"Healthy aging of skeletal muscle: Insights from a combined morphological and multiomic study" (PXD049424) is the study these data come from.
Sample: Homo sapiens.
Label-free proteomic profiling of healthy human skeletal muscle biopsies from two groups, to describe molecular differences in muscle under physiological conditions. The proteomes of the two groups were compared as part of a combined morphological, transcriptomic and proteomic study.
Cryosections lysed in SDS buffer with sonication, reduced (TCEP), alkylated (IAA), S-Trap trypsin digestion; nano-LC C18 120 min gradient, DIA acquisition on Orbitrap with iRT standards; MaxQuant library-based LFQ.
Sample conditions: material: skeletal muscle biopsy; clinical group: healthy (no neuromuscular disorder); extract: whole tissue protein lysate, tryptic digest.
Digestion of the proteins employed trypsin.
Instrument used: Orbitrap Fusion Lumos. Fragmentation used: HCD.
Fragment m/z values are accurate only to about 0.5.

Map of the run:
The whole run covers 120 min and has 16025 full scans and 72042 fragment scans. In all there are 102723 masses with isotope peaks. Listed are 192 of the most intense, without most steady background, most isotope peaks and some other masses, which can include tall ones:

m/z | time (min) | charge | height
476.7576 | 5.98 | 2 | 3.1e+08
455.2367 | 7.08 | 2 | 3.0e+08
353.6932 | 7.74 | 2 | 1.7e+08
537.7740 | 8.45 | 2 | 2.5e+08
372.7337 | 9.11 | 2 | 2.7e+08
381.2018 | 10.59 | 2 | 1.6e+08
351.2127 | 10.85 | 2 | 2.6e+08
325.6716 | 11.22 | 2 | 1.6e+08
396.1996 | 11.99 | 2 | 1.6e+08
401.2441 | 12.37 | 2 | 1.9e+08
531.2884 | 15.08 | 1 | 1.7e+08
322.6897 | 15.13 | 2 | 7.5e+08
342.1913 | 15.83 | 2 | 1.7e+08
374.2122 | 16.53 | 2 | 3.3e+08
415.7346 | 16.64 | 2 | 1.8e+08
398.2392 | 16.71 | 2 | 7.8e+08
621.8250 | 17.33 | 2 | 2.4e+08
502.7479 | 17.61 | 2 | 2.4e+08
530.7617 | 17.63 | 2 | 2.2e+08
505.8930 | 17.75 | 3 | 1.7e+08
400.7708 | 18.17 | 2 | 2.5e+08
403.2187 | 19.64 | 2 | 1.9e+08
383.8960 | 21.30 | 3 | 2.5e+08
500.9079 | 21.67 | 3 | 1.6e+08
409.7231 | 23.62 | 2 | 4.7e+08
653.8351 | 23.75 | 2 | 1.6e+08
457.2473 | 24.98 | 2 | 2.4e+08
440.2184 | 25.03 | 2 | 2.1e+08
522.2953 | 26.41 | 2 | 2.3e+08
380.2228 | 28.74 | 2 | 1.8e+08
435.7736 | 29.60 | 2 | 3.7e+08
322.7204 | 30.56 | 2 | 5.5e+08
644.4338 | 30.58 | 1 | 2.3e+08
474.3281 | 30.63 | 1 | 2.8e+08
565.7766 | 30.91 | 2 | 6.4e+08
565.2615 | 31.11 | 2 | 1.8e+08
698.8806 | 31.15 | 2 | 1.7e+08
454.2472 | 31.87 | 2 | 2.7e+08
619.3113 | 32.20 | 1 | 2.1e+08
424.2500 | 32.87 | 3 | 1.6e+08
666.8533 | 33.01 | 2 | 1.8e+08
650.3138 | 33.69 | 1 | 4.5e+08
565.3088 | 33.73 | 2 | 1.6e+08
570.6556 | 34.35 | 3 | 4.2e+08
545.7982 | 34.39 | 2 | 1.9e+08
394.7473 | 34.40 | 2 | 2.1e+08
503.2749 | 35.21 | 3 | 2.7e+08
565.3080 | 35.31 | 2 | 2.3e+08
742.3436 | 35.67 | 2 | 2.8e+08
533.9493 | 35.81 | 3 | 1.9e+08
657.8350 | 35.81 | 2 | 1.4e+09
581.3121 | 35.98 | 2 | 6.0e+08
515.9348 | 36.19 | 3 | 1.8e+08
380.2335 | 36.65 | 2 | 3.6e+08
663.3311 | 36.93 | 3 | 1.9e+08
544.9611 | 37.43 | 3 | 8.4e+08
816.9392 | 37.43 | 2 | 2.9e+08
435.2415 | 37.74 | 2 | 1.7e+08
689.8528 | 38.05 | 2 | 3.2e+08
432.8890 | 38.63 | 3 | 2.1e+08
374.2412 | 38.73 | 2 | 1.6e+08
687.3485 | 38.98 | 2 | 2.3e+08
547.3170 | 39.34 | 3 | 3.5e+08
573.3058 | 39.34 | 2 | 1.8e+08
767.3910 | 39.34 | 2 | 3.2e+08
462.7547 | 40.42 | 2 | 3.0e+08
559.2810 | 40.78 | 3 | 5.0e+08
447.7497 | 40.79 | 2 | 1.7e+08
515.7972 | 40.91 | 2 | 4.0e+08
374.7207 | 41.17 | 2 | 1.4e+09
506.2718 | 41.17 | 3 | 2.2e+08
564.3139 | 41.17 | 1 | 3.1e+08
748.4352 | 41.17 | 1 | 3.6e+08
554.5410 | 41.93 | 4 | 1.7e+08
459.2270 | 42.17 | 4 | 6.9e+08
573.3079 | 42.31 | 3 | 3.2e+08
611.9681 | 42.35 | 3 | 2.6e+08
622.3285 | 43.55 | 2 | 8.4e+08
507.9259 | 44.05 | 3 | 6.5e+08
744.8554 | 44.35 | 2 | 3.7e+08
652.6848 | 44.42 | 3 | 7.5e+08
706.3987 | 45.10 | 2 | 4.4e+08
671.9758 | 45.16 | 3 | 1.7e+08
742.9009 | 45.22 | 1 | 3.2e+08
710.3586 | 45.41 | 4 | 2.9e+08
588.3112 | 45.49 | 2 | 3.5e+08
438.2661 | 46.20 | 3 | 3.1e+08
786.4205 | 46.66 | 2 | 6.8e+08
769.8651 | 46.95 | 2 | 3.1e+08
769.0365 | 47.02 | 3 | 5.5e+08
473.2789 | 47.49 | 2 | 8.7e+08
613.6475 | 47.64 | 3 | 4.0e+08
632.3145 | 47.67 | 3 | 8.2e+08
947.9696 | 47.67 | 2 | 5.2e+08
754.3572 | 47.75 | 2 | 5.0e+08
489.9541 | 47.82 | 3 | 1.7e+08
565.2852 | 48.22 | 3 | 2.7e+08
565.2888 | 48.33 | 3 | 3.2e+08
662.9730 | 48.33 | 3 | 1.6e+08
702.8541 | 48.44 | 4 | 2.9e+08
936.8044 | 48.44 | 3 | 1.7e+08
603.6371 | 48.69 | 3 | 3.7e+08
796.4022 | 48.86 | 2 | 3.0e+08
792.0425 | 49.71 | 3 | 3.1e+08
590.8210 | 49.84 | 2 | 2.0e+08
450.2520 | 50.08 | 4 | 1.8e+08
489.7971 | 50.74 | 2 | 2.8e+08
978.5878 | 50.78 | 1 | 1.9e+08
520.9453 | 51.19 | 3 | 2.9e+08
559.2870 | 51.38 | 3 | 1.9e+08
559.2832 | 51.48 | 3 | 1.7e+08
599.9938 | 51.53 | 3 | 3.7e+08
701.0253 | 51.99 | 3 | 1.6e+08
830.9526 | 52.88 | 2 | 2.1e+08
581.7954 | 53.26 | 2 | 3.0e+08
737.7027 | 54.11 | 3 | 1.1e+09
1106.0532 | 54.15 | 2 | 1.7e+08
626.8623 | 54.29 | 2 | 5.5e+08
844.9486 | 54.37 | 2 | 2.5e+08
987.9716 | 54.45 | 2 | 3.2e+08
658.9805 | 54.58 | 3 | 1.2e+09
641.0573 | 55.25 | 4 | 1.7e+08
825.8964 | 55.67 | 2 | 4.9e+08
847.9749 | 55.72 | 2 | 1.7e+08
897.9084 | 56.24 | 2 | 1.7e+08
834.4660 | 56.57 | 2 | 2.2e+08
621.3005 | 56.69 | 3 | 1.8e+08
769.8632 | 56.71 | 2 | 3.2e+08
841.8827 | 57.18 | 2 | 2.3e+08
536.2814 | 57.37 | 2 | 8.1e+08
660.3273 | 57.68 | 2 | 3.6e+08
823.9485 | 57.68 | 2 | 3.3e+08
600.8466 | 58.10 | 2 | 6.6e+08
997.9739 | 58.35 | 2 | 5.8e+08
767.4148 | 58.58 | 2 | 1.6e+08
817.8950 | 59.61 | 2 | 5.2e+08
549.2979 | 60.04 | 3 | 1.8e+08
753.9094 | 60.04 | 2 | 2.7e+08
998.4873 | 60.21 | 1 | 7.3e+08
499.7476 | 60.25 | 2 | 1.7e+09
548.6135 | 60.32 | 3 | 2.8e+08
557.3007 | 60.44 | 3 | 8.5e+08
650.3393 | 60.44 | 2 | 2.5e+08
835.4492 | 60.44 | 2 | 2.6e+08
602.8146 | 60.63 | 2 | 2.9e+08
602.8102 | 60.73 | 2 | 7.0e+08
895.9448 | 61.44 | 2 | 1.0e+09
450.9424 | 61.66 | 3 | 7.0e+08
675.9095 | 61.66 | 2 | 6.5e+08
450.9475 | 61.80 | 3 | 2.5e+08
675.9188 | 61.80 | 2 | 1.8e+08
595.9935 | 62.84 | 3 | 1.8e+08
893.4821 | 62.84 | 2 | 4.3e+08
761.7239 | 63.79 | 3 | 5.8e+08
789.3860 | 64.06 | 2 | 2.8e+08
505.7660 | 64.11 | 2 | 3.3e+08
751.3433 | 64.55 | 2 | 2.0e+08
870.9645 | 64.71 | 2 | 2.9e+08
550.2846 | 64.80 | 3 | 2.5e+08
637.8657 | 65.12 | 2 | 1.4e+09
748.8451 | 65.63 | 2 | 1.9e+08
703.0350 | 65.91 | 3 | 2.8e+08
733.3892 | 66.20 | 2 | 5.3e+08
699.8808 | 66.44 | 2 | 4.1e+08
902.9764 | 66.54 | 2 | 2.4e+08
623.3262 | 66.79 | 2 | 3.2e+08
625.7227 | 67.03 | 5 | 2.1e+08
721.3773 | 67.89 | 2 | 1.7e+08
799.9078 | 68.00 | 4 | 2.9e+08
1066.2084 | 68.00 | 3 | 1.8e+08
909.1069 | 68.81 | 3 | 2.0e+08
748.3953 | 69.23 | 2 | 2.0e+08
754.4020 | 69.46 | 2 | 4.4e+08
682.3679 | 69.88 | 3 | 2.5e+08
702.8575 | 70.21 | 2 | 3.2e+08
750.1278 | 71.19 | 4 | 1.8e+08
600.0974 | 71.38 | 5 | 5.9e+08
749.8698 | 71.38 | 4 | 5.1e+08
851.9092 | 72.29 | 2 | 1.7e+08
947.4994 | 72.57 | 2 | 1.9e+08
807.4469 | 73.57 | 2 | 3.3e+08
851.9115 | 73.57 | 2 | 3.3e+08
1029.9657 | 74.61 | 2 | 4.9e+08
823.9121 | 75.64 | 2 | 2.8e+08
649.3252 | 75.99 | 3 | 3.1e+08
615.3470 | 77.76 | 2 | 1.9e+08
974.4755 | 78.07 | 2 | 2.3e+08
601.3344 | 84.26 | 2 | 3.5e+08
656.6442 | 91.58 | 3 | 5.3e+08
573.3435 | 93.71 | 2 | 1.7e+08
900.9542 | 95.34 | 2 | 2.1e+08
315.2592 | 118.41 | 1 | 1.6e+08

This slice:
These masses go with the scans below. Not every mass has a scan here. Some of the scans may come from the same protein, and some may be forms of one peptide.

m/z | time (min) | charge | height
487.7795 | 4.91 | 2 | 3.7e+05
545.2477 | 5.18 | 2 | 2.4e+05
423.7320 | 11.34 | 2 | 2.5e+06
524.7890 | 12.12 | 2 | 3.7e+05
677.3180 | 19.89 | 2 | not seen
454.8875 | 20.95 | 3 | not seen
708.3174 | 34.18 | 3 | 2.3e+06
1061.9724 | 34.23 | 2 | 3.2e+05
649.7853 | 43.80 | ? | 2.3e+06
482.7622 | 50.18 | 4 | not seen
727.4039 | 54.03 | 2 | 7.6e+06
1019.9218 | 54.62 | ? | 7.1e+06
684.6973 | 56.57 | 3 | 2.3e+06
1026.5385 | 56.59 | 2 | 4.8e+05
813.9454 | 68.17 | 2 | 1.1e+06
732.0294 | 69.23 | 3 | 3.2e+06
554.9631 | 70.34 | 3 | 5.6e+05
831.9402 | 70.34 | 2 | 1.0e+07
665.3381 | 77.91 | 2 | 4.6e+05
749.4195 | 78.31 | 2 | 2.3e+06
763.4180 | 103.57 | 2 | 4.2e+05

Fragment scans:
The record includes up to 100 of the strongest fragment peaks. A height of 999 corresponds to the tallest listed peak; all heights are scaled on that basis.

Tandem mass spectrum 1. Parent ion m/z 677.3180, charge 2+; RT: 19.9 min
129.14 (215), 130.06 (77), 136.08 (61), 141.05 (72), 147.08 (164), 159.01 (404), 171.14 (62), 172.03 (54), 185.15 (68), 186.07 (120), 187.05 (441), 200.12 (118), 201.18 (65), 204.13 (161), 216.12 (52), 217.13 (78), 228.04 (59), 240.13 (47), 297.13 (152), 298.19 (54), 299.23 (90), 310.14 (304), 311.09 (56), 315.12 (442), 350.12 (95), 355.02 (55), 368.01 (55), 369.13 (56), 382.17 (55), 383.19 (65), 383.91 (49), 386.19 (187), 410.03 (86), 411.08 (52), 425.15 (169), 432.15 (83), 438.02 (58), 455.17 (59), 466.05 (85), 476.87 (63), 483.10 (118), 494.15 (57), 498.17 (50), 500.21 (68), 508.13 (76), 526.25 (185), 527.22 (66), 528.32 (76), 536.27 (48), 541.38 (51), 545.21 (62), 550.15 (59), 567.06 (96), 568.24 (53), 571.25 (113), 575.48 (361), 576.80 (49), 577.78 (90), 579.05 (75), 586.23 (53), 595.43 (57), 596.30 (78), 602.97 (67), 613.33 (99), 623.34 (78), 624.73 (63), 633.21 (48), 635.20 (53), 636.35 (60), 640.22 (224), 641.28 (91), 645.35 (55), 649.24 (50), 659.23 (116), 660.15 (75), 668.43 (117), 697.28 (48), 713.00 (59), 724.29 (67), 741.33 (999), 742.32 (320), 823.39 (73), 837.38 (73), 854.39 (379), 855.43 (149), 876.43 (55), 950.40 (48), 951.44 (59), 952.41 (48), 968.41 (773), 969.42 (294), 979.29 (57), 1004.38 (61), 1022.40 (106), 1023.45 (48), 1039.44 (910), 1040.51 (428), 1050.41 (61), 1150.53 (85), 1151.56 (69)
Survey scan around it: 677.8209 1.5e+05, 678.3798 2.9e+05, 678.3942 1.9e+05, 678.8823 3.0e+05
Top candidate: DAQANITNTN[Deamidated]YK [98%]
Protein: Nebulin (NEB, P20929)
Fragment matches: 129.14 y1-H2O+, 136.08 imm. Y, 147.08 y1+, 159.01 a2+, 187.05 b2+, 297.13 b3-H2O+, 310.14 y2+, 315.12 b3+, 369.13 b4-NH3+, 386.19 b4+, 425.15 y3+, 483.10 b5-NH3+, 500.21 b5+, 526.25 y4+, 527.22 y4+ isotope, 596.30 b6-NH3+, 613.33 b6+, 640.22 y5+, 641.28 y5+ isotope, 668.43 precursor-H2O++, 697.28 b7-NH3+, 724.29 y6-NH3+, 741.33 y6+, 742.32 y6+ isotope, 837.38 y7-NH3+, 854.39 y7+, 855.43 y7+ isotope, 950.40 y8-H2O+, 951.44 y8-NH3+, 968.41 y8+, 969.42 y8+ isotope, 1022.40 y9-NH3+, 1023.45 y9-NH3+ isotope, 1039.44 y9+, 1040.51 y9+ isotope, 1150.53 y10-NH3+, 1151.56 y10-NH3+ isotope

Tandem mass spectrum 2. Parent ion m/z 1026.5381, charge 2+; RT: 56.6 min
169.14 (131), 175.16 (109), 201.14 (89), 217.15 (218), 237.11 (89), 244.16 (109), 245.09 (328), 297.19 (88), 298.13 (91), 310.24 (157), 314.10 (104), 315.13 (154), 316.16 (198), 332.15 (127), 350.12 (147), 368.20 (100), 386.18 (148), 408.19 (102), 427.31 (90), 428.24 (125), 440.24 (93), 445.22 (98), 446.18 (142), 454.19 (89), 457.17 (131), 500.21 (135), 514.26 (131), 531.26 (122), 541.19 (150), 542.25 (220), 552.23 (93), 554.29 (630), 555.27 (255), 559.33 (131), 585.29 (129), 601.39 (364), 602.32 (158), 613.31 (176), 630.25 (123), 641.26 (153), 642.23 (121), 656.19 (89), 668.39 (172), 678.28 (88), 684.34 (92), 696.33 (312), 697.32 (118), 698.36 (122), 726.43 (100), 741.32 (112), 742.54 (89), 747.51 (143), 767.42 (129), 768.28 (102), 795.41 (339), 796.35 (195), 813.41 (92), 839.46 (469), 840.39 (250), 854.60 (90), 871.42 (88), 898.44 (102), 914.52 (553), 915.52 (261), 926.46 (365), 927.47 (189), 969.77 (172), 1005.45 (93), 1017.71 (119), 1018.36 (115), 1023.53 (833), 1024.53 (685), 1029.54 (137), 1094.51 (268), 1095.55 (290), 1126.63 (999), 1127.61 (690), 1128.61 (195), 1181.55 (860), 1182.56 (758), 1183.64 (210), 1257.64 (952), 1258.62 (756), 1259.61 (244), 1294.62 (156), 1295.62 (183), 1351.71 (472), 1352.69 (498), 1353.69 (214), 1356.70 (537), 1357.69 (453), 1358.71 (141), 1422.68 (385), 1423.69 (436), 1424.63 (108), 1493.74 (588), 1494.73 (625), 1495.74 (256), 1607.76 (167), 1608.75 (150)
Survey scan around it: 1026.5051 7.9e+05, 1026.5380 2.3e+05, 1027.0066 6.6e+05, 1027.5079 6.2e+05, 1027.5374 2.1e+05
Top candidate: DKTTIHVMPDTPDILLSR [90%]
Protein: Nebulin (NEB, P20929)
Fragment matches: 175.16 y1+, 244.16 b2+, 245.09 y2-NH3+, 428.24 b4-H2O+, 446.18 b4+, 531.26 a5+, 541.19 b5-H2O+, 542.25 b5-NH3+, 559.33 b5+, 601.39 y5+, 602.32 y5+ isotope, 668.39 a6+, 678.28 b6-H2O+, 696.33 b6+, 697.32 b6+ isotope, 698.36 y6-H2O+, 747.51 y13++, 767.42 a7+, 795.41 b7+, 796.35 b7+ isotope, 813.41 y7+, 839.46 b15++, 854.60 y15++, 898.44 a8+, 914.52 y8+, 915.52 y8+ isotope, 926.46 b8+, 927.47 b8+ isotope, 1005.45 b9-H2O+, 1017.71 precursor-H2O++, 1023.53 b9+, 1024.53 b9+ isotope, 1029.54 y9+, 1126.63 y10+, 1127.61 y10+ isotope, 1257.64 y11+, 1258.62 y11+ isotope, 1356.70 y12+, 1357.69 y12+ isotope, 1493.74 y13+, 1494.73 y13+ isotope

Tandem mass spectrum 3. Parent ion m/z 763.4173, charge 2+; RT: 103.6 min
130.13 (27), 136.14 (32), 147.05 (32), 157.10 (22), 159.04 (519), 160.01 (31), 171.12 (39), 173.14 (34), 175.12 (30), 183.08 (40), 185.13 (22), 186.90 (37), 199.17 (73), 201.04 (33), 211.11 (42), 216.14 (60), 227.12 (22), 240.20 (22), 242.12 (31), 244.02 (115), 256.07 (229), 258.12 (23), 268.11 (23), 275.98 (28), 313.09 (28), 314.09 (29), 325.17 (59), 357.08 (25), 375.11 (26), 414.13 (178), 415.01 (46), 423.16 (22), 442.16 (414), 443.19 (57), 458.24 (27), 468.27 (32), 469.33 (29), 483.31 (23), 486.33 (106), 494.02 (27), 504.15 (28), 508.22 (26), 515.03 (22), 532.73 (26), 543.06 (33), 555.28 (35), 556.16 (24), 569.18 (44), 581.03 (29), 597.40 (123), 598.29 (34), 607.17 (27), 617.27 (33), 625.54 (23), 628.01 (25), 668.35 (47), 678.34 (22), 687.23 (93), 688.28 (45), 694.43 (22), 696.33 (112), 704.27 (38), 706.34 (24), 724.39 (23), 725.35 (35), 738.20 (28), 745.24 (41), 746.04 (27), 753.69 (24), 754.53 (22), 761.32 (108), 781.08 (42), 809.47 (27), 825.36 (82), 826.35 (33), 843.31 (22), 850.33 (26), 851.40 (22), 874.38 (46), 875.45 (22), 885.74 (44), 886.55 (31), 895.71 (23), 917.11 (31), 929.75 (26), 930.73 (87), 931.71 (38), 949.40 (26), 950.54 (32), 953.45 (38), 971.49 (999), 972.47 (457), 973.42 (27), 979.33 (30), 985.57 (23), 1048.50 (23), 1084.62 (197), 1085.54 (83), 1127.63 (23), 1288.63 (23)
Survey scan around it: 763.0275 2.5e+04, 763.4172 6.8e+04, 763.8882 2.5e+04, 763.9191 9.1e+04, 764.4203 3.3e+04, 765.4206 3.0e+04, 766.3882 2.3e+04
Top candidate: [Formyl]-GIGWIPIGSLEVEK [90%]
Protein: Nebulin (NEB, P20929)
Fragment matches: 147.05 y1+, 159.04 imm. W, 171.12 a2+, 199.17 b2+, 256.07 b3+, 258.12 y2-H2O+, 375.11 y3+, 414.13 a4+, 442.16 b4+, 443.19 b4+ isotope, 486.33 y9++, 504.15 y4+, 555.28 b5+, 617.27 y5+, 687.23 y6-NH3+, 688.28 y6-NH3+ isotope, 704.27 y6+, 761.32 y7+, 874.38 y8+, 875.45 y8+ isotope, 953.45 y9-H2O+, 971.49 y9+, 972.47 y9+ isotope, 1084.62 y10+, 1085.54 y10+ isotope

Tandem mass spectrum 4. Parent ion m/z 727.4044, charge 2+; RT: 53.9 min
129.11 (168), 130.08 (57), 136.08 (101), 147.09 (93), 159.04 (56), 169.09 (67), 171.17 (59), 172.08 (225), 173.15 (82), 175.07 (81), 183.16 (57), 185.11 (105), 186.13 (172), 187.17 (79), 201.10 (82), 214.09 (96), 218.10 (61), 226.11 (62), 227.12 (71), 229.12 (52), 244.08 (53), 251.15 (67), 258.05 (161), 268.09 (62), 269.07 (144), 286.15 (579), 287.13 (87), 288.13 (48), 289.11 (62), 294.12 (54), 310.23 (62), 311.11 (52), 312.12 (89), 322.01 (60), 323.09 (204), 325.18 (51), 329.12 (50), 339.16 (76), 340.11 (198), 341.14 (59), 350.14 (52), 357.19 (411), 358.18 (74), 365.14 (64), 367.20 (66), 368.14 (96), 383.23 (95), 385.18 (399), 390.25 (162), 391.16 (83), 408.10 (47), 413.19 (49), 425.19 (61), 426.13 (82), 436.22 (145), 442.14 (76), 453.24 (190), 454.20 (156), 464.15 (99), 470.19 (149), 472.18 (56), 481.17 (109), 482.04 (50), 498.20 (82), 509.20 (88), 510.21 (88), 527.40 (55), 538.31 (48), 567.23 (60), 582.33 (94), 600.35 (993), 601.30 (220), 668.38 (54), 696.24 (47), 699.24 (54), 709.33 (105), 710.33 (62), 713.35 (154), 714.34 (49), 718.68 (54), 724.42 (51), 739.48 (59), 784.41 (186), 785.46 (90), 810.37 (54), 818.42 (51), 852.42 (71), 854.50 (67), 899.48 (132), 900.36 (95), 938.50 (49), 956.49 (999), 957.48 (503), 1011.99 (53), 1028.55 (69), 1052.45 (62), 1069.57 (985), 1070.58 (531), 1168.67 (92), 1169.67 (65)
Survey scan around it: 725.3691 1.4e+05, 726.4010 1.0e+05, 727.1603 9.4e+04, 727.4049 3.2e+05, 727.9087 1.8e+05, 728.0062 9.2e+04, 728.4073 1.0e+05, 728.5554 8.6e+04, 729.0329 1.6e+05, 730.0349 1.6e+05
Top candidate: GNNVLGDAIPITAAK [99%]
Protein: Nebulin (NEB, P20929)
Fragment matches: 129.11 y1-H2O+, 147.09 y1+, 172.08 b2+, 201.10 y2-NH3+, 218.10 y2+, 258.05 a3+, 268.09 b3-H2O+, 269.07 b3-NH3+, 286.15 b3+, 289.11 y3+, 357.19 y7++ or a4+, 367.20 b4-H2O+, 368.14 b4-NH3+, 385.18 b4+, 390.25 y4+, 481.17 b5-NH3+, 498.20 b5+, 538.31 b6-NH3+, 582.33 y6-H2O+, 600.35 y6+, 601.30 y6+ isotope, 713.35 y7+, 714.34 y7+ isotope, 784.41 y8+, 785.46 y8+ isotope, 854.50 b9+, 899.48 y9+, 900.36 y9+ isotope, 938.50 y10-H2O+, 956.49 y10+, 957.48 y10+ isotope, 1069.57 y11+, 1070.58 y11+ isotope, 1168.67 y12+, 1169.67 y12+ isotope

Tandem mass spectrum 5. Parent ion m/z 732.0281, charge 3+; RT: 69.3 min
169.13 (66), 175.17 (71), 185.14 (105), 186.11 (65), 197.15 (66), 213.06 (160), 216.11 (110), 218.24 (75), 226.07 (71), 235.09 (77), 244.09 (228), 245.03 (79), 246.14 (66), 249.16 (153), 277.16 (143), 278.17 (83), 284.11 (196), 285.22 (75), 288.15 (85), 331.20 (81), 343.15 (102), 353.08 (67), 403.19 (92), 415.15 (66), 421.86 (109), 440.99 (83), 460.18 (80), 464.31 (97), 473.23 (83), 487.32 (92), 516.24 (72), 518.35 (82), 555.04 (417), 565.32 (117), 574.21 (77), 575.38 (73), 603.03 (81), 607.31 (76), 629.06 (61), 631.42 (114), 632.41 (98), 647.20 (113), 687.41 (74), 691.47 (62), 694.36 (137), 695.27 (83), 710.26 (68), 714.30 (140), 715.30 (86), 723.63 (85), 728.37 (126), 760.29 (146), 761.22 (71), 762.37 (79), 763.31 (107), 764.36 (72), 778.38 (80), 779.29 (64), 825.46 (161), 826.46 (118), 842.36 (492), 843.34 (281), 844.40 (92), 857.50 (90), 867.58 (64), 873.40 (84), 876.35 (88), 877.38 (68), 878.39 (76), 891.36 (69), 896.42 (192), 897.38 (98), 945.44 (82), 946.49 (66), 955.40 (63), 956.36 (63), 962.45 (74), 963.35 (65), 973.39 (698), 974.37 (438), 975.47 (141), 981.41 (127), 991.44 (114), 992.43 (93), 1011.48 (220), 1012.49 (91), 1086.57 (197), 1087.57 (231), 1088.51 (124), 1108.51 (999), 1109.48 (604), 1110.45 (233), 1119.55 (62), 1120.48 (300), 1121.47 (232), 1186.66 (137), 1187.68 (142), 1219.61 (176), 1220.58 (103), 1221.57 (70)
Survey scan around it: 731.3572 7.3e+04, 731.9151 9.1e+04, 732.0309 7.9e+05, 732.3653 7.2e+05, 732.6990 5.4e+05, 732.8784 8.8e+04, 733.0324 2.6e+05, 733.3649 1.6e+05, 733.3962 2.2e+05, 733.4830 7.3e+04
Top candidate: NVIHTYNMLPDAMSFELAK [99%]
Protein: Nebulin (NEB, P20929)
Fragment matches: 197.15 b2-NH3+, 218.24 y2+, 331.20 y3+, 421.86 b7++, 460.18 y4+, 464.31 b4+, 487.32 b8++, 555.04 y10++, 565.32 b5+, 607.31 y5+, 694.36 y6+, 710.26 b6-H2O+, 728.37 b6+, 825.46 y7+, 842.36 b7+, 843.34 b7+ isotope, 878.39 y8-H2O+, 896.42 y8+, 897.38 y8+ isotope, 945.44 a8+, 955.40 b8-H2O+, 973.39 b8+, 974.37 b8+ isotope, 991.44 y17++, 1011.48 y9+, 1012.49 y9+ isotope, 1086.57 b9+, 1108.51 y10+, 1109.48 y10+ isotope

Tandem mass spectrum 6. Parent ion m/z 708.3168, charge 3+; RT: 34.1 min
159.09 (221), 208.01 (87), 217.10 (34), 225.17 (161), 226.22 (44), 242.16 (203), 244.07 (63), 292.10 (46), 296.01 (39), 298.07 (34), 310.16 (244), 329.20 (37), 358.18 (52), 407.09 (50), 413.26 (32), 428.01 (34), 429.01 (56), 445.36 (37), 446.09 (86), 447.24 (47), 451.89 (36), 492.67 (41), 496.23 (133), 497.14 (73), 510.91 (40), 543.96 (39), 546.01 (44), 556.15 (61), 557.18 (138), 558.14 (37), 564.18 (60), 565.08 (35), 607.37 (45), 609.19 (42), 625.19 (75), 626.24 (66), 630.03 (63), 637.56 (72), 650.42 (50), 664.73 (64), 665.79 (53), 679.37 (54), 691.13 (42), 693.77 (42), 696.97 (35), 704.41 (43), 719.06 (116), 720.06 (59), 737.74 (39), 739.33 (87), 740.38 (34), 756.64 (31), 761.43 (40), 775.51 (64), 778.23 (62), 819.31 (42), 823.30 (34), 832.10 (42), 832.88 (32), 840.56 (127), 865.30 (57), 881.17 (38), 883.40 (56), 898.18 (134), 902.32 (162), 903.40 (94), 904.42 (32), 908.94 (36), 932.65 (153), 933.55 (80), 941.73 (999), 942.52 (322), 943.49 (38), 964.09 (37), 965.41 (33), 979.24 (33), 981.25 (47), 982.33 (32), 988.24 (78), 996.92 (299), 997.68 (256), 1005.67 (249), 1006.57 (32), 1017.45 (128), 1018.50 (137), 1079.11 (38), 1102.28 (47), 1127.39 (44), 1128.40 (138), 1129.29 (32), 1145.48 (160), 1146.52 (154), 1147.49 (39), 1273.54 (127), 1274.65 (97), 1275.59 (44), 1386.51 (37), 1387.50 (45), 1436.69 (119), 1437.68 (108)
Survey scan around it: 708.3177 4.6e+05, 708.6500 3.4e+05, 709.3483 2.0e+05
Top candidate: IQSDNEYKQDYNEWYK [99%]
Protein: Nebulin (NEB, P20929)
Fragment matches: 159.09 imm. W, 225.17 b2-NH3+, 242.16 b2+, 310.16 y2+, 329.20 b3+, 496.23 y3+, 607.37 y4-H2O+, 719.06 y10++, 739.33 y5+, 740.38 y5+ isotope, 840.56 y12++, 902.32 y6+, 903.40 y6+ isotope, 941.73 y14++, 996.92 y15-NH3++ or y15-H2O++, 1005.67 y15++, 1017.45 y7+, 1145.48 y8+, 1273.54 y9+, 1274.65 y9+ isotope, 1436.69 y10+, 1437.68 y10+ isotope

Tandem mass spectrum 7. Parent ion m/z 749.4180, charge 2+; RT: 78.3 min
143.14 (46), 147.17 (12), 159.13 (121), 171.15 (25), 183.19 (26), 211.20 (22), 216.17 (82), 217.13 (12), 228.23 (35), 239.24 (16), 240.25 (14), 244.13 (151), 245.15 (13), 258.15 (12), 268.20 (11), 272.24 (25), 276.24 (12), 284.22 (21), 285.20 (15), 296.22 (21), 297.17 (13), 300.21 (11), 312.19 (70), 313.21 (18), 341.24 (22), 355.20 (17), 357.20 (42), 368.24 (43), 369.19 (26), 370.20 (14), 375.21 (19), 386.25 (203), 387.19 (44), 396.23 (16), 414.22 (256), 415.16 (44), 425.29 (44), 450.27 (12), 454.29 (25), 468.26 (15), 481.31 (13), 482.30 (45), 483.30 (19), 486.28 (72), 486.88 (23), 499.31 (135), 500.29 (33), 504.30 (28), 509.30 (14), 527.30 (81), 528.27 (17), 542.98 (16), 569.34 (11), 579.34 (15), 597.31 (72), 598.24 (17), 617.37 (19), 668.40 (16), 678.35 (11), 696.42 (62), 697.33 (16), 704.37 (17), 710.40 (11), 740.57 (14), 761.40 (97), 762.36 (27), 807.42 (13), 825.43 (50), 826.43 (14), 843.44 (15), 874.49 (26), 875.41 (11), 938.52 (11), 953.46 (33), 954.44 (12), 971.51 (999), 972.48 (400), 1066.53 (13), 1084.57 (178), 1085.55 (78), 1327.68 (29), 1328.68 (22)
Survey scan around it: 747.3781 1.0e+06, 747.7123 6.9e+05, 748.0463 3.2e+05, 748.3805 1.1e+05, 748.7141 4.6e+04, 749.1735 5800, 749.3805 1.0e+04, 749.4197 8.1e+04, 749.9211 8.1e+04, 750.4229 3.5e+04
Against scan 3, this peptide measures about 28.00 Da lighter. The peaks in common include that scan's y4+, y7+, y8+, y9+ and y10+. Moved by the same mass: that scan's b2+ to 171.15, b3+ to 228.23, b4+ to 414.22, b5+ to 527.30.
Top candidate: GIGWIPIGSLEVEK [99%]
Protein: Nebulin (NEB, P20929)
Fragment matches: 143.14 a2+, 159.13 imm. W, 171.15 b2+, 228.23 b3+, 357.20 y3-H2O+, 386.25 a4+, 414.22 b4+, 415.16 b4+ isotope, 499.31 a5+, 504.30 y4+, 527.30 b5+, 528.27 b5+ isotope, 761.40 y7+, 762.36 y7+ isotope, 874.49 y8+, 875.41 y8+ isotope, 953.46 y9-H2O+, 954.44 y9-H2O+ isotope, 971.51 y9+, 972.48 y9+ isotope, 1084.57 y10+, 1085.55 y10+ isotope, 1327.68 y12+, 1328.68 y12+ isotope

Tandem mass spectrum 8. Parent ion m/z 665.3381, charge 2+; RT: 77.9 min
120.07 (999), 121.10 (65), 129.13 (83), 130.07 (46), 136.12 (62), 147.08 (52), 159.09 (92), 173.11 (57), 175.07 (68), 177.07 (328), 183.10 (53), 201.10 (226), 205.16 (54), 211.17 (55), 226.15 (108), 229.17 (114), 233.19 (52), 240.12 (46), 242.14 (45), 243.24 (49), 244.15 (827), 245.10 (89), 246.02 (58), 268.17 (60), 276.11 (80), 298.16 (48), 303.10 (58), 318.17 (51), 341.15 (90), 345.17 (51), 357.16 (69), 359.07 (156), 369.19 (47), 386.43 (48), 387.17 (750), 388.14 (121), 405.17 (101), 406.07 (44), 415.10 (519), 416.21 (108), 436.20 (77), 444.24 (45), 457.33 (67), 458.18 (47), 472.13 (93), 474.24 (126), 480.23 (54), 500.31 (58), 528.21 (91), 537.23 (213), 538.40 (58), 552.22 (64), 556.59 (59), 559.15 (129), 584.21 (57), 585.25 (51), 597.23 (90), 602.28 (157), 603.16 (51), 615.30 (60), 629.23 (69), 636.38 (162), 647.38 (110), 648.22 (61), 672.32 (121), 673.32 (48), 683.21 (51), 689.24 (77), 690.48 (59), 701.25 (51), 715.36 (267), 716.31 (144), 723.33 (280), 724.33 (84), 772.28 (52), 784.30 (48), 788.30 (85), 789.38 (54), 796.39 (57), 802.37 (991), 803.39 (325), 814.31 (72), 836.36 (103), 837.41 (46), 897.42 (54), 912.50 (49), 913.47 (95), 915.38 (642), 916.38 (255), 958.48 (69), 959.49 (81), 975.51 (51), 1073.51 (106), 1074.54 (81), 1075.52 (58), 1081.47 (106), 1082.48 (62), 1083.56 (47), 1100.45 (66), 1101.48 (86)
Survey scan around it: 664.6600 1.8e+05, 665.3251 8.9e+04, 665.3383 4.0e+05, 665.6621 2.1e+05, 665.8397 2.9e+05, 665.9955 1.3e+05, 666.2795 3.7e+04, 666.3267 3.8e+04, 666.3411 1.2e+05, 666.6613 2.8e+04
Top candidate: [Gln->pyro-Glu]-QVGFLSLQDDPK [99%]
Protein: Nebulin (NEB, P20929)
Fragment matches: 120.07 imm. F, 129.13 y1-H2O+, 147.08 y1+, 183.10 a2+, 211.17 b2+, 226.15 y2-H2O+, 240.12 a3+, 244.15 y2+, 268.17 b3+, 341.15 y3-H2O+, 359.07 y3+, 387.17 a4+, 415.10 b4+, 416.21 b4+ isotope, 474.24 y4+, 500.31 a5+, 528.21 b5+, 584.21 y5-H2O+, 597.23 b6-H2O+, 602.28 y5+, 603.16 y5+ isotope, 615.30 b6+, 715.36 y6+, 716.31 y6+ isotope, 784.30 y7-H2O+, 802.37 y7+, 803.39 y7+ isotope, 897.42 y8-H2O+, 915.38 y8+, 916.38 y8+ isotope

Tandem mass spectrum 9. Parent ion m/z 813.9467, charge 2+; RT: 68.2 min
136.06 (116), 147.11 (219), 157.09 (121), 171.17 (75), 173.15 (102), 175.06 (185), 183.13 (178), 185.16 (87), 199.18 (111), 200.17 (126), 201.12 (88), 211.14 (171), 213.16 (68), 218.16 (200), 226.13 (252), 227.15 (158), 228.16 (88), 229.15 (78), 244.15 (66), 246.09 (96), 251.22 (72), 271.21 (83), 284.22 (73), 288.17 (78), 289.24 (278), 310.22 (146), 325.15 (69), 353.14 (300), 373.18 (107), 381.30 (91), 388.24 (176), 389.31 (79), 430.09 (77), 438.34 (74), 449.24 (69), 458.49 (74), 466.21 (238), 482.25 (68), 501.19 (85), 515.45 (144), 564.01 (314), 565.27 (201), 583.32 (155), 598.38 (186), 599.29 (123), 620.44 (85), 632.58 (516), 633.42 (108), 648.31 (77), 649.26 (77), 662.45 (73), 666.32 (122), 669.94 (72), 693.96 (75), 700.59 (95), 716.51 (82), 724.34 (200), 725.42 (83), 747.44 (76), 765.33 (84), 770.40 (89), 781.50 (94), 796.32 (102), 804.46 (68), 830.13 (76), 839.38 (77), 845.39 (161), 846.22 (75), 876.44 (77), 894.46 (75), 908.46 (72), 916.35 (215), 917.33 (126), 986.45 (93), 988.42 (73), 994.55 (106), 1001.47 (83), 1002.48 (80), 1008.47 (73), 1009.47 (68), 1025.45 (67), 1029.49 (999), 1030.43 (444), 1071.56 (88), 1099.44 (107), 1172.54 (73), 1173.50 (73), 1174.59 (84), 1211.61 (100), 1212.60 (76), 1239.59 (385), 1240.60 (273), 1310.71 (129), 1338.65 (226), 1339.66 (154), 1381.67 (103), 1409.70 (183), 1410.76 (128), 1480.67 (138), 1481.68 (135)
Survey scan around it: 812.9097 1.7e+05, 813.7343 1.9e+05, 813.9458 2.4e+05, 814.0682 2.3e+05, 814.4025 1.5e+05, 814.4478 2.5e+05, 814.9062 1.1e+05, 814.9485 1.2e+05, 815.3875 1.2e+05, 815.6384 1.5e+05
Top candidate: [Formyl]-GYDLRPDAIPIVAAK [55%]
Protein: Nebulin (NEB, P20929), if the peptide is right
Fragment matches: 136.06 imm. Y, 147.11 y1+, 200.17 y2-H2O+, 218.16 y2+, 271.21 y3-H2O+, 289.24 y3+, 388.24 y4+, 501.19 y5+, 564.01 b10++, 598.38 y6+, 620.44 b11++, 632.58 y12++, 669.94 b12++, 845.39 b7+, 846.22 b7+ isotope, 916.35 b8+, 917.33 b8+ isotope, 994.55 y10+, 1001.47 a9+, 1029.49 b9+, 1030.43 b9+ isotope, 1211.61 a11+, 1239.59 b11+, 1240.60 b11+ isotope, 1310.71 a12+, 1338.65 b12+, 1339.66 b12+ isotope, 1409.70 b13+, 1410.76 b13+ isotope, 1480.67 b14+, 1481.68 b14+ isotope

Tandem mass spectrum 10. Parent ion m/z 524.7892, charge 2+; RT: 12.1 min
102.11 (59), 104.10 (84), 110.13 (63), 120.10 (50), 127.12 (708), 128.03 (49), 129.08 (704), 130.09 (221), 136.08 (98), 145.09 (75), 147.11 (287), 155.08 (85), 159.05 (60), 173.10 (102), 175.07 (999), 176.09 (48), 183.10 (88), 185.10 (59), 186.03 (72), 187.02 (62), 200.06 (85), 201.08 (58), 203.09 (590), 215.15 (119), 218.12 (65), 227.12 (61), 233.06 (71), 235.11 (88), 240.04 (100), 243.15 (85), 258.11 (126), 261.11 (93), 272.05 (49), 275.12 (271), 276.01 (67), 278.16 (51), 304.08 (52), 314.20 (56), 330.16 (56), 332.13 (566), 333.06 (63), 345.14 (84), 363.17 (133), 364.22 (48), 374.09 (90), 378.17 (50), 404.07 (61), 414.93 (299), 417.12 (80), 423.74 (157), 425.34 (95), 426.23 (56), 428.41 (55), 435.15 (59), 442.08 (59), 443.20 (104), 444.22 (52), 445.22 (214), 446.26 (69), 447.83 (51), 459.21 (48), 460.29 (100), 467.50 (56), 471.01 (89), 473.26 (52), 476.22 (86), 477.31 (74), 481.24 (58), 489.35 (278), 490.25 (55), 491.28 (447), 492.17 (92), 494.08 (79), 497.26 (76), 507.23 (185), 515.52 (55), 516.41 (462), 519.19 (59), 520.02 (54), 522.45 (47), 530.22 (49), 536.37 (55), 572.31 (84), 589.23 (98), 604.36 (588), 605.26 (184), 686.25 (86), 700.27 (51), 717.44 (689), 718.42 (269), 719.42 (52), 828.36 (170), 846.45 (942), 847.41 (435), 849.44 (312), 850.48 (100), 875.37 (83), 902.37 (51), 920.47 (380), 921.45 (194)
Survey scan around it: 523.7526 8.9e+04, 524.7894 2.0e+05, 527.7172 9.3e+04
Top candidate: AMEIISEKK [99%]
Protein: Nebulin (NEB, P20929)
Fragment matches: 104.10 imm. M, 129.08 y1-H2O+, 147.11 y1+, 175.07 a2+, 185.10 b2-H2O+, 203.09 b2+, 275.12 y2+, 304.08 a3+, 314.20 b3-H2O+, 332.13 b3+, 423.74 y7++, 445.22 b4+, 446.26 b4+ isotope, 473.26 y4-H2O+, 489.35 y8++, 491.28 y4+, 492.17 y4+ isotope, 604.36 y5+, 605.26 y5+ isotope, 717.44 y6+, 718.42 y6+ isotope, 846.45 y7+, 847.41 y7+ isotope, 902.37 b8+

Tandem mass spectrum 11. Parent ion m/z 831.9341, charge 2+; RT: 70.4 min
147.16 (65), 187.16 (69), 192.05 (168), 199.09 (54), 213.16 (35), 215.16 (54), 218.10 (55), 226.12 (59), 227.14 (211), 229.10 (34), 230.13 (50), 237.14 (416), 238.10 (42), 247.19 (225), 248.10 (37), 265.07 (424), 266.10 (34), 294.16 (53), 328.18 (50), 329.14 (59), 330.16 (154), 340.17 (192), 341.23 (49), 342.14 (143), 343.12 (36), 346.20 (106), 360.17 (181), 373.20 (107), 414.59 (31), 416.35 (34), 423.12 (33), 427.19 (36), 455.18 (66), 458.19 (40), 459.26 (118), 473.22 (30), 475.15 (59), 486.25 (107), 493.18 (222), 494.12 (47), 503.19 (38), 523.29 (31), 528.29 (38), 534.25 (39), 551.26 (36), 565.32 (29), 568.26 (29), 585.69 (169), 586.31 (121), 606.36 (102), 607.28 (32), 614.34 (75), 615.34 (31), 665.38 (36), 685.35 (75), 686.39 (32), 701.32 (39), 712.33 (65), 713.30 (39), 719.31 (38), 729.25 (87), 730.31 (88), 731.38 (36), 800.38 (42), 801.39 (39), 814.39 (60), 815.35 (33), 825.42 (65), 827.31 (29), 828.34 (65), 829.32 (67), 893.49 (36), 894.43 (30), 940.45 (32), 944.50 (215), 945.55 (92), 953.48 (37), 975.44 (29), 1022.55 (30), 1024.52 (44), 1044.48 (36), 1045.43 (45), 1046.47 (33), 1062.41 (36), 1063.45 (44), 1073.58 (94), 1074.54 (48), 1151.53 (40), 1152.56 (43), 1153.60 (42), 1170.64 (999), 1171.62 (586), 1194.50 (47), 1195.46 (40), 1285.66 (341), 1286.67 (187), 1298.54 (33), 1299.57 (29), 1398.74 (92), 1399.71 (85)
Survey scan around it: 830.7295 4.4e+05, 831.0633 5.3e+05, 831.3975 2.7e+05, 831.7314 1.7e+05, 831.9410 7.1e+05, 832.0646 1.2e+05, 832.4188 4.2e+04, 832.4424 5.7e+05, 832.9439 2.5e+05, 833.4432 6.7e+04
Top candidate: YTIDPELPQFIQAK [90%]
Protein: Nebulin (NEB, P20929)
Fragment matches: 147.16 y1+, 218.10 y2+, 237.14 a2+, 247.19 b2-H2O+, 265.07 b2+, 328.18 y3-H2O+, 329.14 y3-NH3+, 346.20 y3+, 360.17 b3-H2O+, 459.26 y4+, 475.15 b4-H2O+, 493.18 b4+, 494.12 b4+ isotope, 585.69 y10++, 606.36 y5+, 607.28 y5+ isotope, 701.32 b6-H2O+, 719.31 b6+, 944.50 y8+, 945.55 y8+ isotope, 1073.58 y9+, 1074.54 y9+ isotope, 1152.56 y10-H2O+, 1170.64 y10+, 1171.62 y10+ isotope, 1285.66 y11+, 1286.67 y11+ isotope, 1398.74 y12+, 1399.71 y12+ isotope

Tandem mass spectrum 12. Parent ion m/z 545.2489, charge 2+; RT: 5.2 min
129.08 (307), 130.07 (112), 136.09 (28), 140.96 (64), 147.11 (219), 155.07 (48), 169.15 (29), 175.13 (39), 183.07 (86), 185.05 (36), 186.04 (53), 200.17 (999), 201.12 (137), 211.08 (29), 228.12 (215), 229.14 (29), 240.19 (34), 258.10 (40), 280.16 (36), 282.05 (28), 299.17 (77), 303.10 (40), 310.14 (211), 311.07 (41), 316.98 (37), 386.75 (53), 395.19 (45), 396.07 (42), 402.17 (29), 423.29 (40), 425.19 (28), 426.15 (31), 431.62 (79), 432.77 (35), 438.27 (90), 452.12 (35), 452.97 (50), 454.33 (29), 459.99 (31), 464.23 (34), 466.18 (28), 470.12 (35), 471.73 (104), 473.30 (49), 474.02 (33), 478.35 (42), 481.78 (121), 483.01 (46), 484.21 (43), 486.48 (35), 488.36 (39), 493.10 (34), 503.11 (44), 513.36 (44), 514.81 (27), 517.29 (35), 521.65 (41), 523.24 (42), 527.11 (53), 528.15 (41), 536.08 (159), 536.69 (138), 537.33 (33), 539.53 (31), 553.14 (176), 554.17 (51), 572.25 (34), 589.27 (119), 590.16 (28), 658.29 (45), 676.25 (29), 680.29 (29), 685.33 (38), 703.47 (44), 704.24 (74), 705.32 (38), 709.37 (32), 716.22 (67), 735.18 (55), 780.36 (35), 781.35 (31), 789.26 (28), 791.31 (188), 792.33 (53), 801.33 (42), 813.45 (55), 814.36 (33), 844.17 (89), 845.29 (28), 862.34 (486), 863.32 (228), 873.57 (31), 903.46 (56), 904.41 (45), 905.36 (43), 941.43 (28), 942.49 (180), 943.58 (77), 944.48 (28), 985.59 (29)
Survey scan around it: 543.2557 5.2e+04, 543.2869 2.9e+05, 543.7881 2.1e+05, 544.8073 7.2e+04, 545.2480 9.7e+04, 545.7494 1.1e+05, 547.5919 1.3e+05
Top candidate: NIASDC[Trioxidation]KYK [90%]
Protein: Nebulin (NEB, P20929)
Fragment matches: 129.08 y1-H2O+, 136.09 imm. Y, 147.11 y1+, 200.17 a2+, 211.08 b2-NH3+, 228.12 b2+, 282.05 b3-NH3+, 299.17 b3+, 310.14 y2+, 438.27 y3+, 536.08 precursor-H2O++, 572.25 y4-NH3+, 589.27 y4+, 590.16 y4+ isotope, 704.24 y5+, 705.32 y5+ isotope, 780.36 b7+, 791.31 y6+, 792.33 y6+ isotope, 862.34 y7+, 863.32 y7+ isotope

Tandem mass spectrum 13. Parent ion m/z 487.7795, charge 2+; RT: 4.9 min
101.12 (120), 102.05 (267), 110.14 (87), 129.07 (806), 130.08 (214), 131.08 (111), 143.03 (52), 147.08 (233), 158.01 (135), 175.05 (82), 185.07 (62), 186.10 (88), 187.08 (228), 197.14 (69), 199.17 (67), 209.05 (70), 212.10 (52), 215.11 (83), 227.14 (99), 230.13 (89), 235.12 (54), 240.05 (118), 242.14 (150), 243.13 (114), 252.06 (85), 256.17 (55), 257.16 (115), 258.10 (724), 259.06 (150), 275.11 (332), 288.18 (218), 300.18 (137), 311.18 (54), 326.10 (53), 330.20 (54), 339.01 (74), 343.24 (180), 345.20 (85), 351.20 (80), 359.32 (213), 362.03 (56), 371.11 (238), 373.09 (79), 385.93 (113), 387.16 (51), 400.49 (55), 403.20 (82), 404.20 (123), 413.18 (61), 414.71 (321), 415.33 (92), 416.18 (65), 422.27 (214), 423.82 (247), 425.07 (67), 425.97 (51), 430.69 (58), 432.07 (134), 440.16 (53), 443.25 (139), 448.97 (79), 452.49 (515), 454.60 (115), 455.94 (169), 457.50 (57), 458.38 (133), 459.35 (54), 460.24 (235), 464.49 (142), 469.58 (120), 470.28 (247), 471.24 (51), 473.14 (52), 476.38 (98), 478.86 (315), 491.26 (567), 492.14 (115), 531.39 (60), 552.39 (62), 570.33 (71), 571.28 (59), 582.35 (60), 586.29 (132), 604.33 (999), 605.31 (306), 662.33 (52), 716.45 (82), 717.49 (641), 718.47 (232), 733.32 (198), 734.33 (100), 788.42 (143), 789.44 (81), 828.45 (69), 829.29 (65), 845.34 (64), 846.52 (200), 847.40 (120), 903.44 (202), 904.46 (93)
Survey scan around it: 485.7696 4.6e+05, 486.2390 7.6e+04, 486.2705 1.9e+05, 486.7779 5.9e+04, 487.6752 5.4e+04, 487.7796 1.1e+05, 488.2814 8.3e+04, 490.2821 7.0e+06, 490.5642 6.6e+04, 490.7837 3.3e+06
Top candidate: AGEILSEKK [60%]; or AGELISEKK [35%]
Protein: Nebulin (NEB, P20929) (or a close relative)
Fragment matches for the first candidate: 101.12 a2+, 129.07 b2+, 147.08 y1+, 230.13 a3+, 240.05 b3-H2O+, 257.16 y2-H2O+, 258.10 b3+, 275.11 y2+, 359.32 y6++, 371.11 b4+, 404.20 y3+, 414.71 b8++ or y7-H2O++, 423.82 y7++, 452.49 y8++, 478.86 precursor-H2O++, 491.26 y4+, 492.14 y4+ isotope, 571.28 b6+, 586.29 y5-H2O+, 604.33 y5+, 605.31 y5+ isotope, 717.49 y6+, 718.47 y6+ isotope, 846.52 y7+, 847.40 y7+ isotope, 903.44 y8+, 904.46 y8+ isotope

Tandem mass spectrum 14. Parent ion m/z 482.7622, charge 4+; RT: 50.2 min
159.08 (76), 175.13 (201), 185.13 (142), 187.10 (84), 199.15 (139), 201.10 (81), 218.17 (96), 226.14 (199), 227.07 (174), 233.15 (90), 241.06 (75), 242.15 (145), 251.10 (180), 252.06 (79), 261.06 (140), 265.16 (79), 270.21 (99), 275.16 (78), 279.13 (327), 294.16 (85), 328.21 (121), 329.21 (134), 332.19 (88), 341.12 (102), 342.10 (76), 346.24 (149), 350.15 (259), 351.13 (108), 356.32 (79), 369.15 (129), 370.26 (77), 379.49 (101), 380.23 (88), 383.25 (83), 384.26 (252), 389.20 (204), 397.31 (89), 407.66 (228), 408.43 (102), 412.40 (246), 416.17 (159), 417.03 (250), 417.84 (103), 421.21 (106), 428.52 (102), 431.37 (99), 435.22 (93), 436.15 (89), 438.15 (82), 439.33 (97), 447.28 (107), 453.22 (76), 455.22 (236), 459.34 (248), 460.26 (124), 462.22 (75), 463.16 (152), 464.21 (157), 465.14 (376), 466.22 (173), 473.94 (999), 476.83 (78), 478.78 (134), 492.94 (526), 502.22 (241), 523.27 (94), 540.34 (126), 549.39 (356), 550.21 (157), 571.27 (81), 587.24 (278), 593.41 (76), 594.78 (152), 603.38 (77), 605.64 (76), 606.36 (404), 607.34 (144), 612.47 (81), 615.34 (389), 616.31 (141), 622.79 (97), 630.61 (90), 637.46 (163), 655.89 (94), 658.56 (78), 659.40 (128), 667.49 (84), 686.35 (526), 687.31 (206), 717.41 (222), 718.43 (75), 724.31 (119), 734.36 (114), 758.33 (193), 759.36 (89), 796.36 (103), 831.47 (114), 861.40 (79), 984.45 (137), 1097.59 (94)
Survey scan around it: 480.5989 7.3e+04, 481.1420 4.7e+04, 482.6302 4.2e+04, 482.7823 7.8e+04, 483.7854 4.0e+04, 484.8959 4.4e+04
Against scan 11, this peptide measures about 265.17 Da heavier. The peaks in common include scan 11's y2+, y3+, y4+ and y5+. Shifted by that mass: scan 11's b4+ to 758.33 (b6+ here), b6+ to 984.45 (b8+ here).
Top candidate: HKYTIDPELPQFIQAK [99%]
Protein: Nebulin (NEB, P20929)
Fragment matches: 218.17 y2+, 328.21 y3-H2O+, 329.21 y3-NH3+ or b8+++, 346.24 y3+, 459.34 y4+, 492.94 b8++, 549.39 b9++, 606.36 y5+, 607.34 y5+ isotope, 615.34 a5+, 717.41 y6-NH3+, 718.43 y6-NH3+ isotope, 734.36 y6+, 758.33 b6+, 759.36 b6+ isotope, 831.47 y7+, 984.45 b8+, 1097.59 b9+

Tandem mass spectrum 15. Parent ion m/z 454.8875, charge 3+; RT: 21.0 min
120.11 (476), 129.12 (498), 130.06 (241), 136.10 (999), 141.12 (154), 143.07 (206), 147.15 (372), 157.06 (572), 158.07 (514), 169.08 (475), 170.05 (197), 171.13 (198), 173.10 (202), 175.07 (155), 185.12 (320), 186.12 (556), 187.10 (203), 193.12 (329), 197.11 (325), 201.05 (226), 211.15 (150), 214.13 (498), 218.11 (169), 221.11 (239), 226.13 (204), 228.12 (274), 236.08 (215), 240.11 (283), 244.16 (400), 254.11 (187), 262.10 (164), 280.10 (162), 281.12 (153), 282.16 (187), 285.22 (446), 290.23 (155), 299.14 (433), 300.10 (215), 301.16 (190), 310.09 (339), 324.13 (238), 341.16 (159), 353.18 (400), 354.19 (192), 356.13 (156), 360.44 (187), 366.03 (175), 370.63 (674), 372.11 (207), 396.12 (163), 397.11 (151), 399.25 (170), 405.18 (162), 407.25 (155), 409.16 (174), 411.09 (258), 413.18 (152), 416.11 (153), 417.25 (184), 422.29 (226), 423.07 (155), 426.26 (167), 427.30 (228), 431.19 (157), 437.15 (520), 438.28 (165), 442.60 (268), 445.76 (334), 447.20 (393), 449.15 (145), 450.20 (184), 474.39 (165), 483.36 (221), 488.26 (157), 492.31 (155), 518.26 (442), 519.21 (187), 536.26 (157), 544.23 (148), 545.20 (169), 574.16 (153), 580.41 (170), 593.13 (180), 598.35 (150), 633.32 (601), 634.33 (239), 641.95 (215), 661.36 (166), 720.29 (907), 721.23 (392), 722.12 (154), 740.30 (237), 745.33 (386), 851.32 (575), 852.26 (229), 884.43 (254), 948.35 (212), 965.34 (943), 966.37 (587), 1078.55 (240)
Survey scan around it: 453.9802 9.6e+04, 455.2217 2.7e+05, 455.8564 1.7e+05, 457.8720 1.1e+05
Top candidate: VNALNMSDAHYK [99%]
Protein: Nebulin (NEB, P20929)
Fragment matches: 129.12 y1-H2O+, 136.10 imm. Y, 147.15 y1+, 186.12 a2+, 197.11 b2-NH3+, 214.13 b2+, 285.22 b3+, 310.09 y2+, 426.26 y7++, 447.20 y3+, 483.36 y8++, 518.26 y4+, 519.21 y4+ isotope, 633.32 y5+, 634.33 y5+ isotope, 720.29 y6+, 721.23 y6+ isotope, 851.32 y7+, 852.26 y7+ isotope, 965.34 y8+, 966.37 y8+ isotope, 1078.55 y9+

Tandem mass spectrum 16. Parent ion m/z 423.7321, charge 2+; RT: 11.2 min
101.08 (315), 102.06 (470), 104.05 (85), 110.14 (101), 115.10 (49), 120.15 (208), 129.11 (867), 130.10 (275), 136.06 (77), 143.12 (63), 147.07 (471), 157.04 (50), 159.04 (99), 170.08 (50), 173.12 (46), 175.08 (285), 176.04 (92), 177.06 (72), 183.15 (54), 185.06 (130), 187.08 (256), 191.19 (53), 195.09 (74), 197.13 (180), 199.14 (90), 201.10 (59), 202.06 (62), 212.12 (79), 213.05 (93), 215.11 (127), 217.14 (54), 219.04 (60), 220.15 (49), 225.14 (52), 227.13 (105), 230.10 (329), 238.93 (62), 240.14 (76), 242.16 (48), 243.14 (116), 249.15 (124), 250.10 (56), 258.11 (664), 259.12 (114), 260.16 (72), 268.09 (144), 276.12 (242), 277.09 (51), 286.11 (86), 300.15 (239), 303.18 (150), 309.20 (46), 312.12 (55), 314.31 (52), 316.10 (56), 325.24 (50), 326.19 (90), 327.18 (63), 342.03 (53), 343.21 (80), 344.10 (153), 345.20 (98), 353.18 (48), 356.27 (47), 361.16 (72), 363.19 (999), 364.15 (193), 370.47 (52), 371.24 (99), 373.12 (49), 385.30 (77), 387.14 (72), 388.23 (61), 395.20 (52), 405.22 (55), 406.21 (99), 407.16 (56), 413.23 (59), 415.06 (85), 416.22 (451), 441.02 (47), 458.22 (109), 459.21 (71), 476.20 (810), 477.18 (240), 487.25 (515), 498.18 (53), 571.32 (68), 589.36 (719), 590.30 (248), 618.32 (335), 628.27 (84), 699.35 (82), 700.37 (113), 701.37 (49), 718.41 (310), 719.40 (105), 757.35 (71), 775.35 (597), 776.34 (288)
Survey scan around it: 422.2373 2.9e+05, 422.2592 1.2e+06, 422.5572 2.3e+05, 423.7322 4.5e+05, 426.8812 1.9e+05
Top candidate: AGEILSEK [60%]; or AGELISEK [35%]
Protein: Nebulin (NEB, P20929) (or a close relative)
Fragment matches for the first candidate: 101.08 a2+, 129.11 b2+, 147.07 y1+, 230.10 a3+, 240.14 b3-H2O+, 258.11 b3+, 276.12 y2+, 343.21 a4+, 353.18 b4-H2O+, 363.19 y3+, 364.15 y3+ isotope, 371.24 b4+, 458.22 y4-H2O+, 476.20 y4+, 477.18 y4+ isotope, 589.36 y5+, 590.30 y5+ isotope, 700.37 b7+, 718.41 y6+, 719.40 y6+ isotope, 775.35 y7+, 776.34 y7+ isotope

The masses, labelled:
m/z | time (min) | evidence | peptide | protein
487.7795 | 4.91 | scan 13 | AGEILSEKK (I or L uncertain) | NEB (or a close relative)
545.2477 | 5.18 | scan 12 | NIASDC[Trioxidation]KYK | NEB
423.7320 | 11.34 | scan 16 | AGEILSEK (I or L uncertain) | NEB (or a close relative)
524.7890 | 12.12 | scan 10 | AMEIISEKK | NEB
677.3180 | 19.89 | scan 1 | DAQANITNTN[Deamidated]YK | NEB
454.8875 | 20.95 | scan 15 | VNALNMSDAHYK | NEB
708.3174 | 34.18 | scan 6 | IQSDNEYKQDYNEWYK | NEB
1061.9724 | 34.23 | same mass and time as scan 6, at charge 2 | IQSDNEYKQDYNEWYK | NEB
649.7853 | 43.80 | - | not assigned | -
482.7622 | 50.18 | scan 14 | HKYTIDPELPQFIQAK | NEB
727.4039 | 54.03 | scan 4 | GNNVLGDAIPITAAK | NEB
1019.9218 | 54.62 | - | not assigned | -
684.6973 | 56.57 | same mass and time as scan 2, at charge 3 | DKTTIHVMPDTPDILLSR | NEB
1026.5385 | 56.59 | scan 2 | DKTTIHVMPDTPDILLSR | NEB
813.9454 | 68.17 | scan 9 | [Formyl]-GYDLRPDAIPIVAAK (uncertain) | NEB, if the peptide is right
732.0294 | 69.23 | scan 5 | NVIHTYNMLPDAMSFELAK | NEB
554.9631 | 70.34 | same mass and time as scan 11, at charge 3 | YTIDPELPQFIQAK | NEB
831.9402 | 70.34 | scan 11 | YTIDPELPQFIQAK | NEB
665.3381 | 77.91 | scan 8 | [Gln->pyro-Glu]-QVGFLSLQDDPK | NEB
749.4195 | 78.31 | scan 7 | GIGWIPIGSLEVEK | NEB
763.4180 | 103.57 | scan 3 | [Formyl]-GIGWIPIGSLEVEK | NEB

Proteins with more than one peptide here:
- Scans 1, 2, 3, 4, 5, 6, 7, 8, 10, 11, 12, 13, 14, 15 and 16: 14 peptides of Nebulin (NEB, P20929). These scans cover residues 1307-1321, 1446-1459, 1514-1541, 1569-1577, 1587-1598, 1707-1715, 1756-1773, 1895-1913, 1951-1959, 2127-2138 and 2162-2177 of its 8525 residues. 2 of the peptides could also come from a close relative. Scan 9 may belong here too.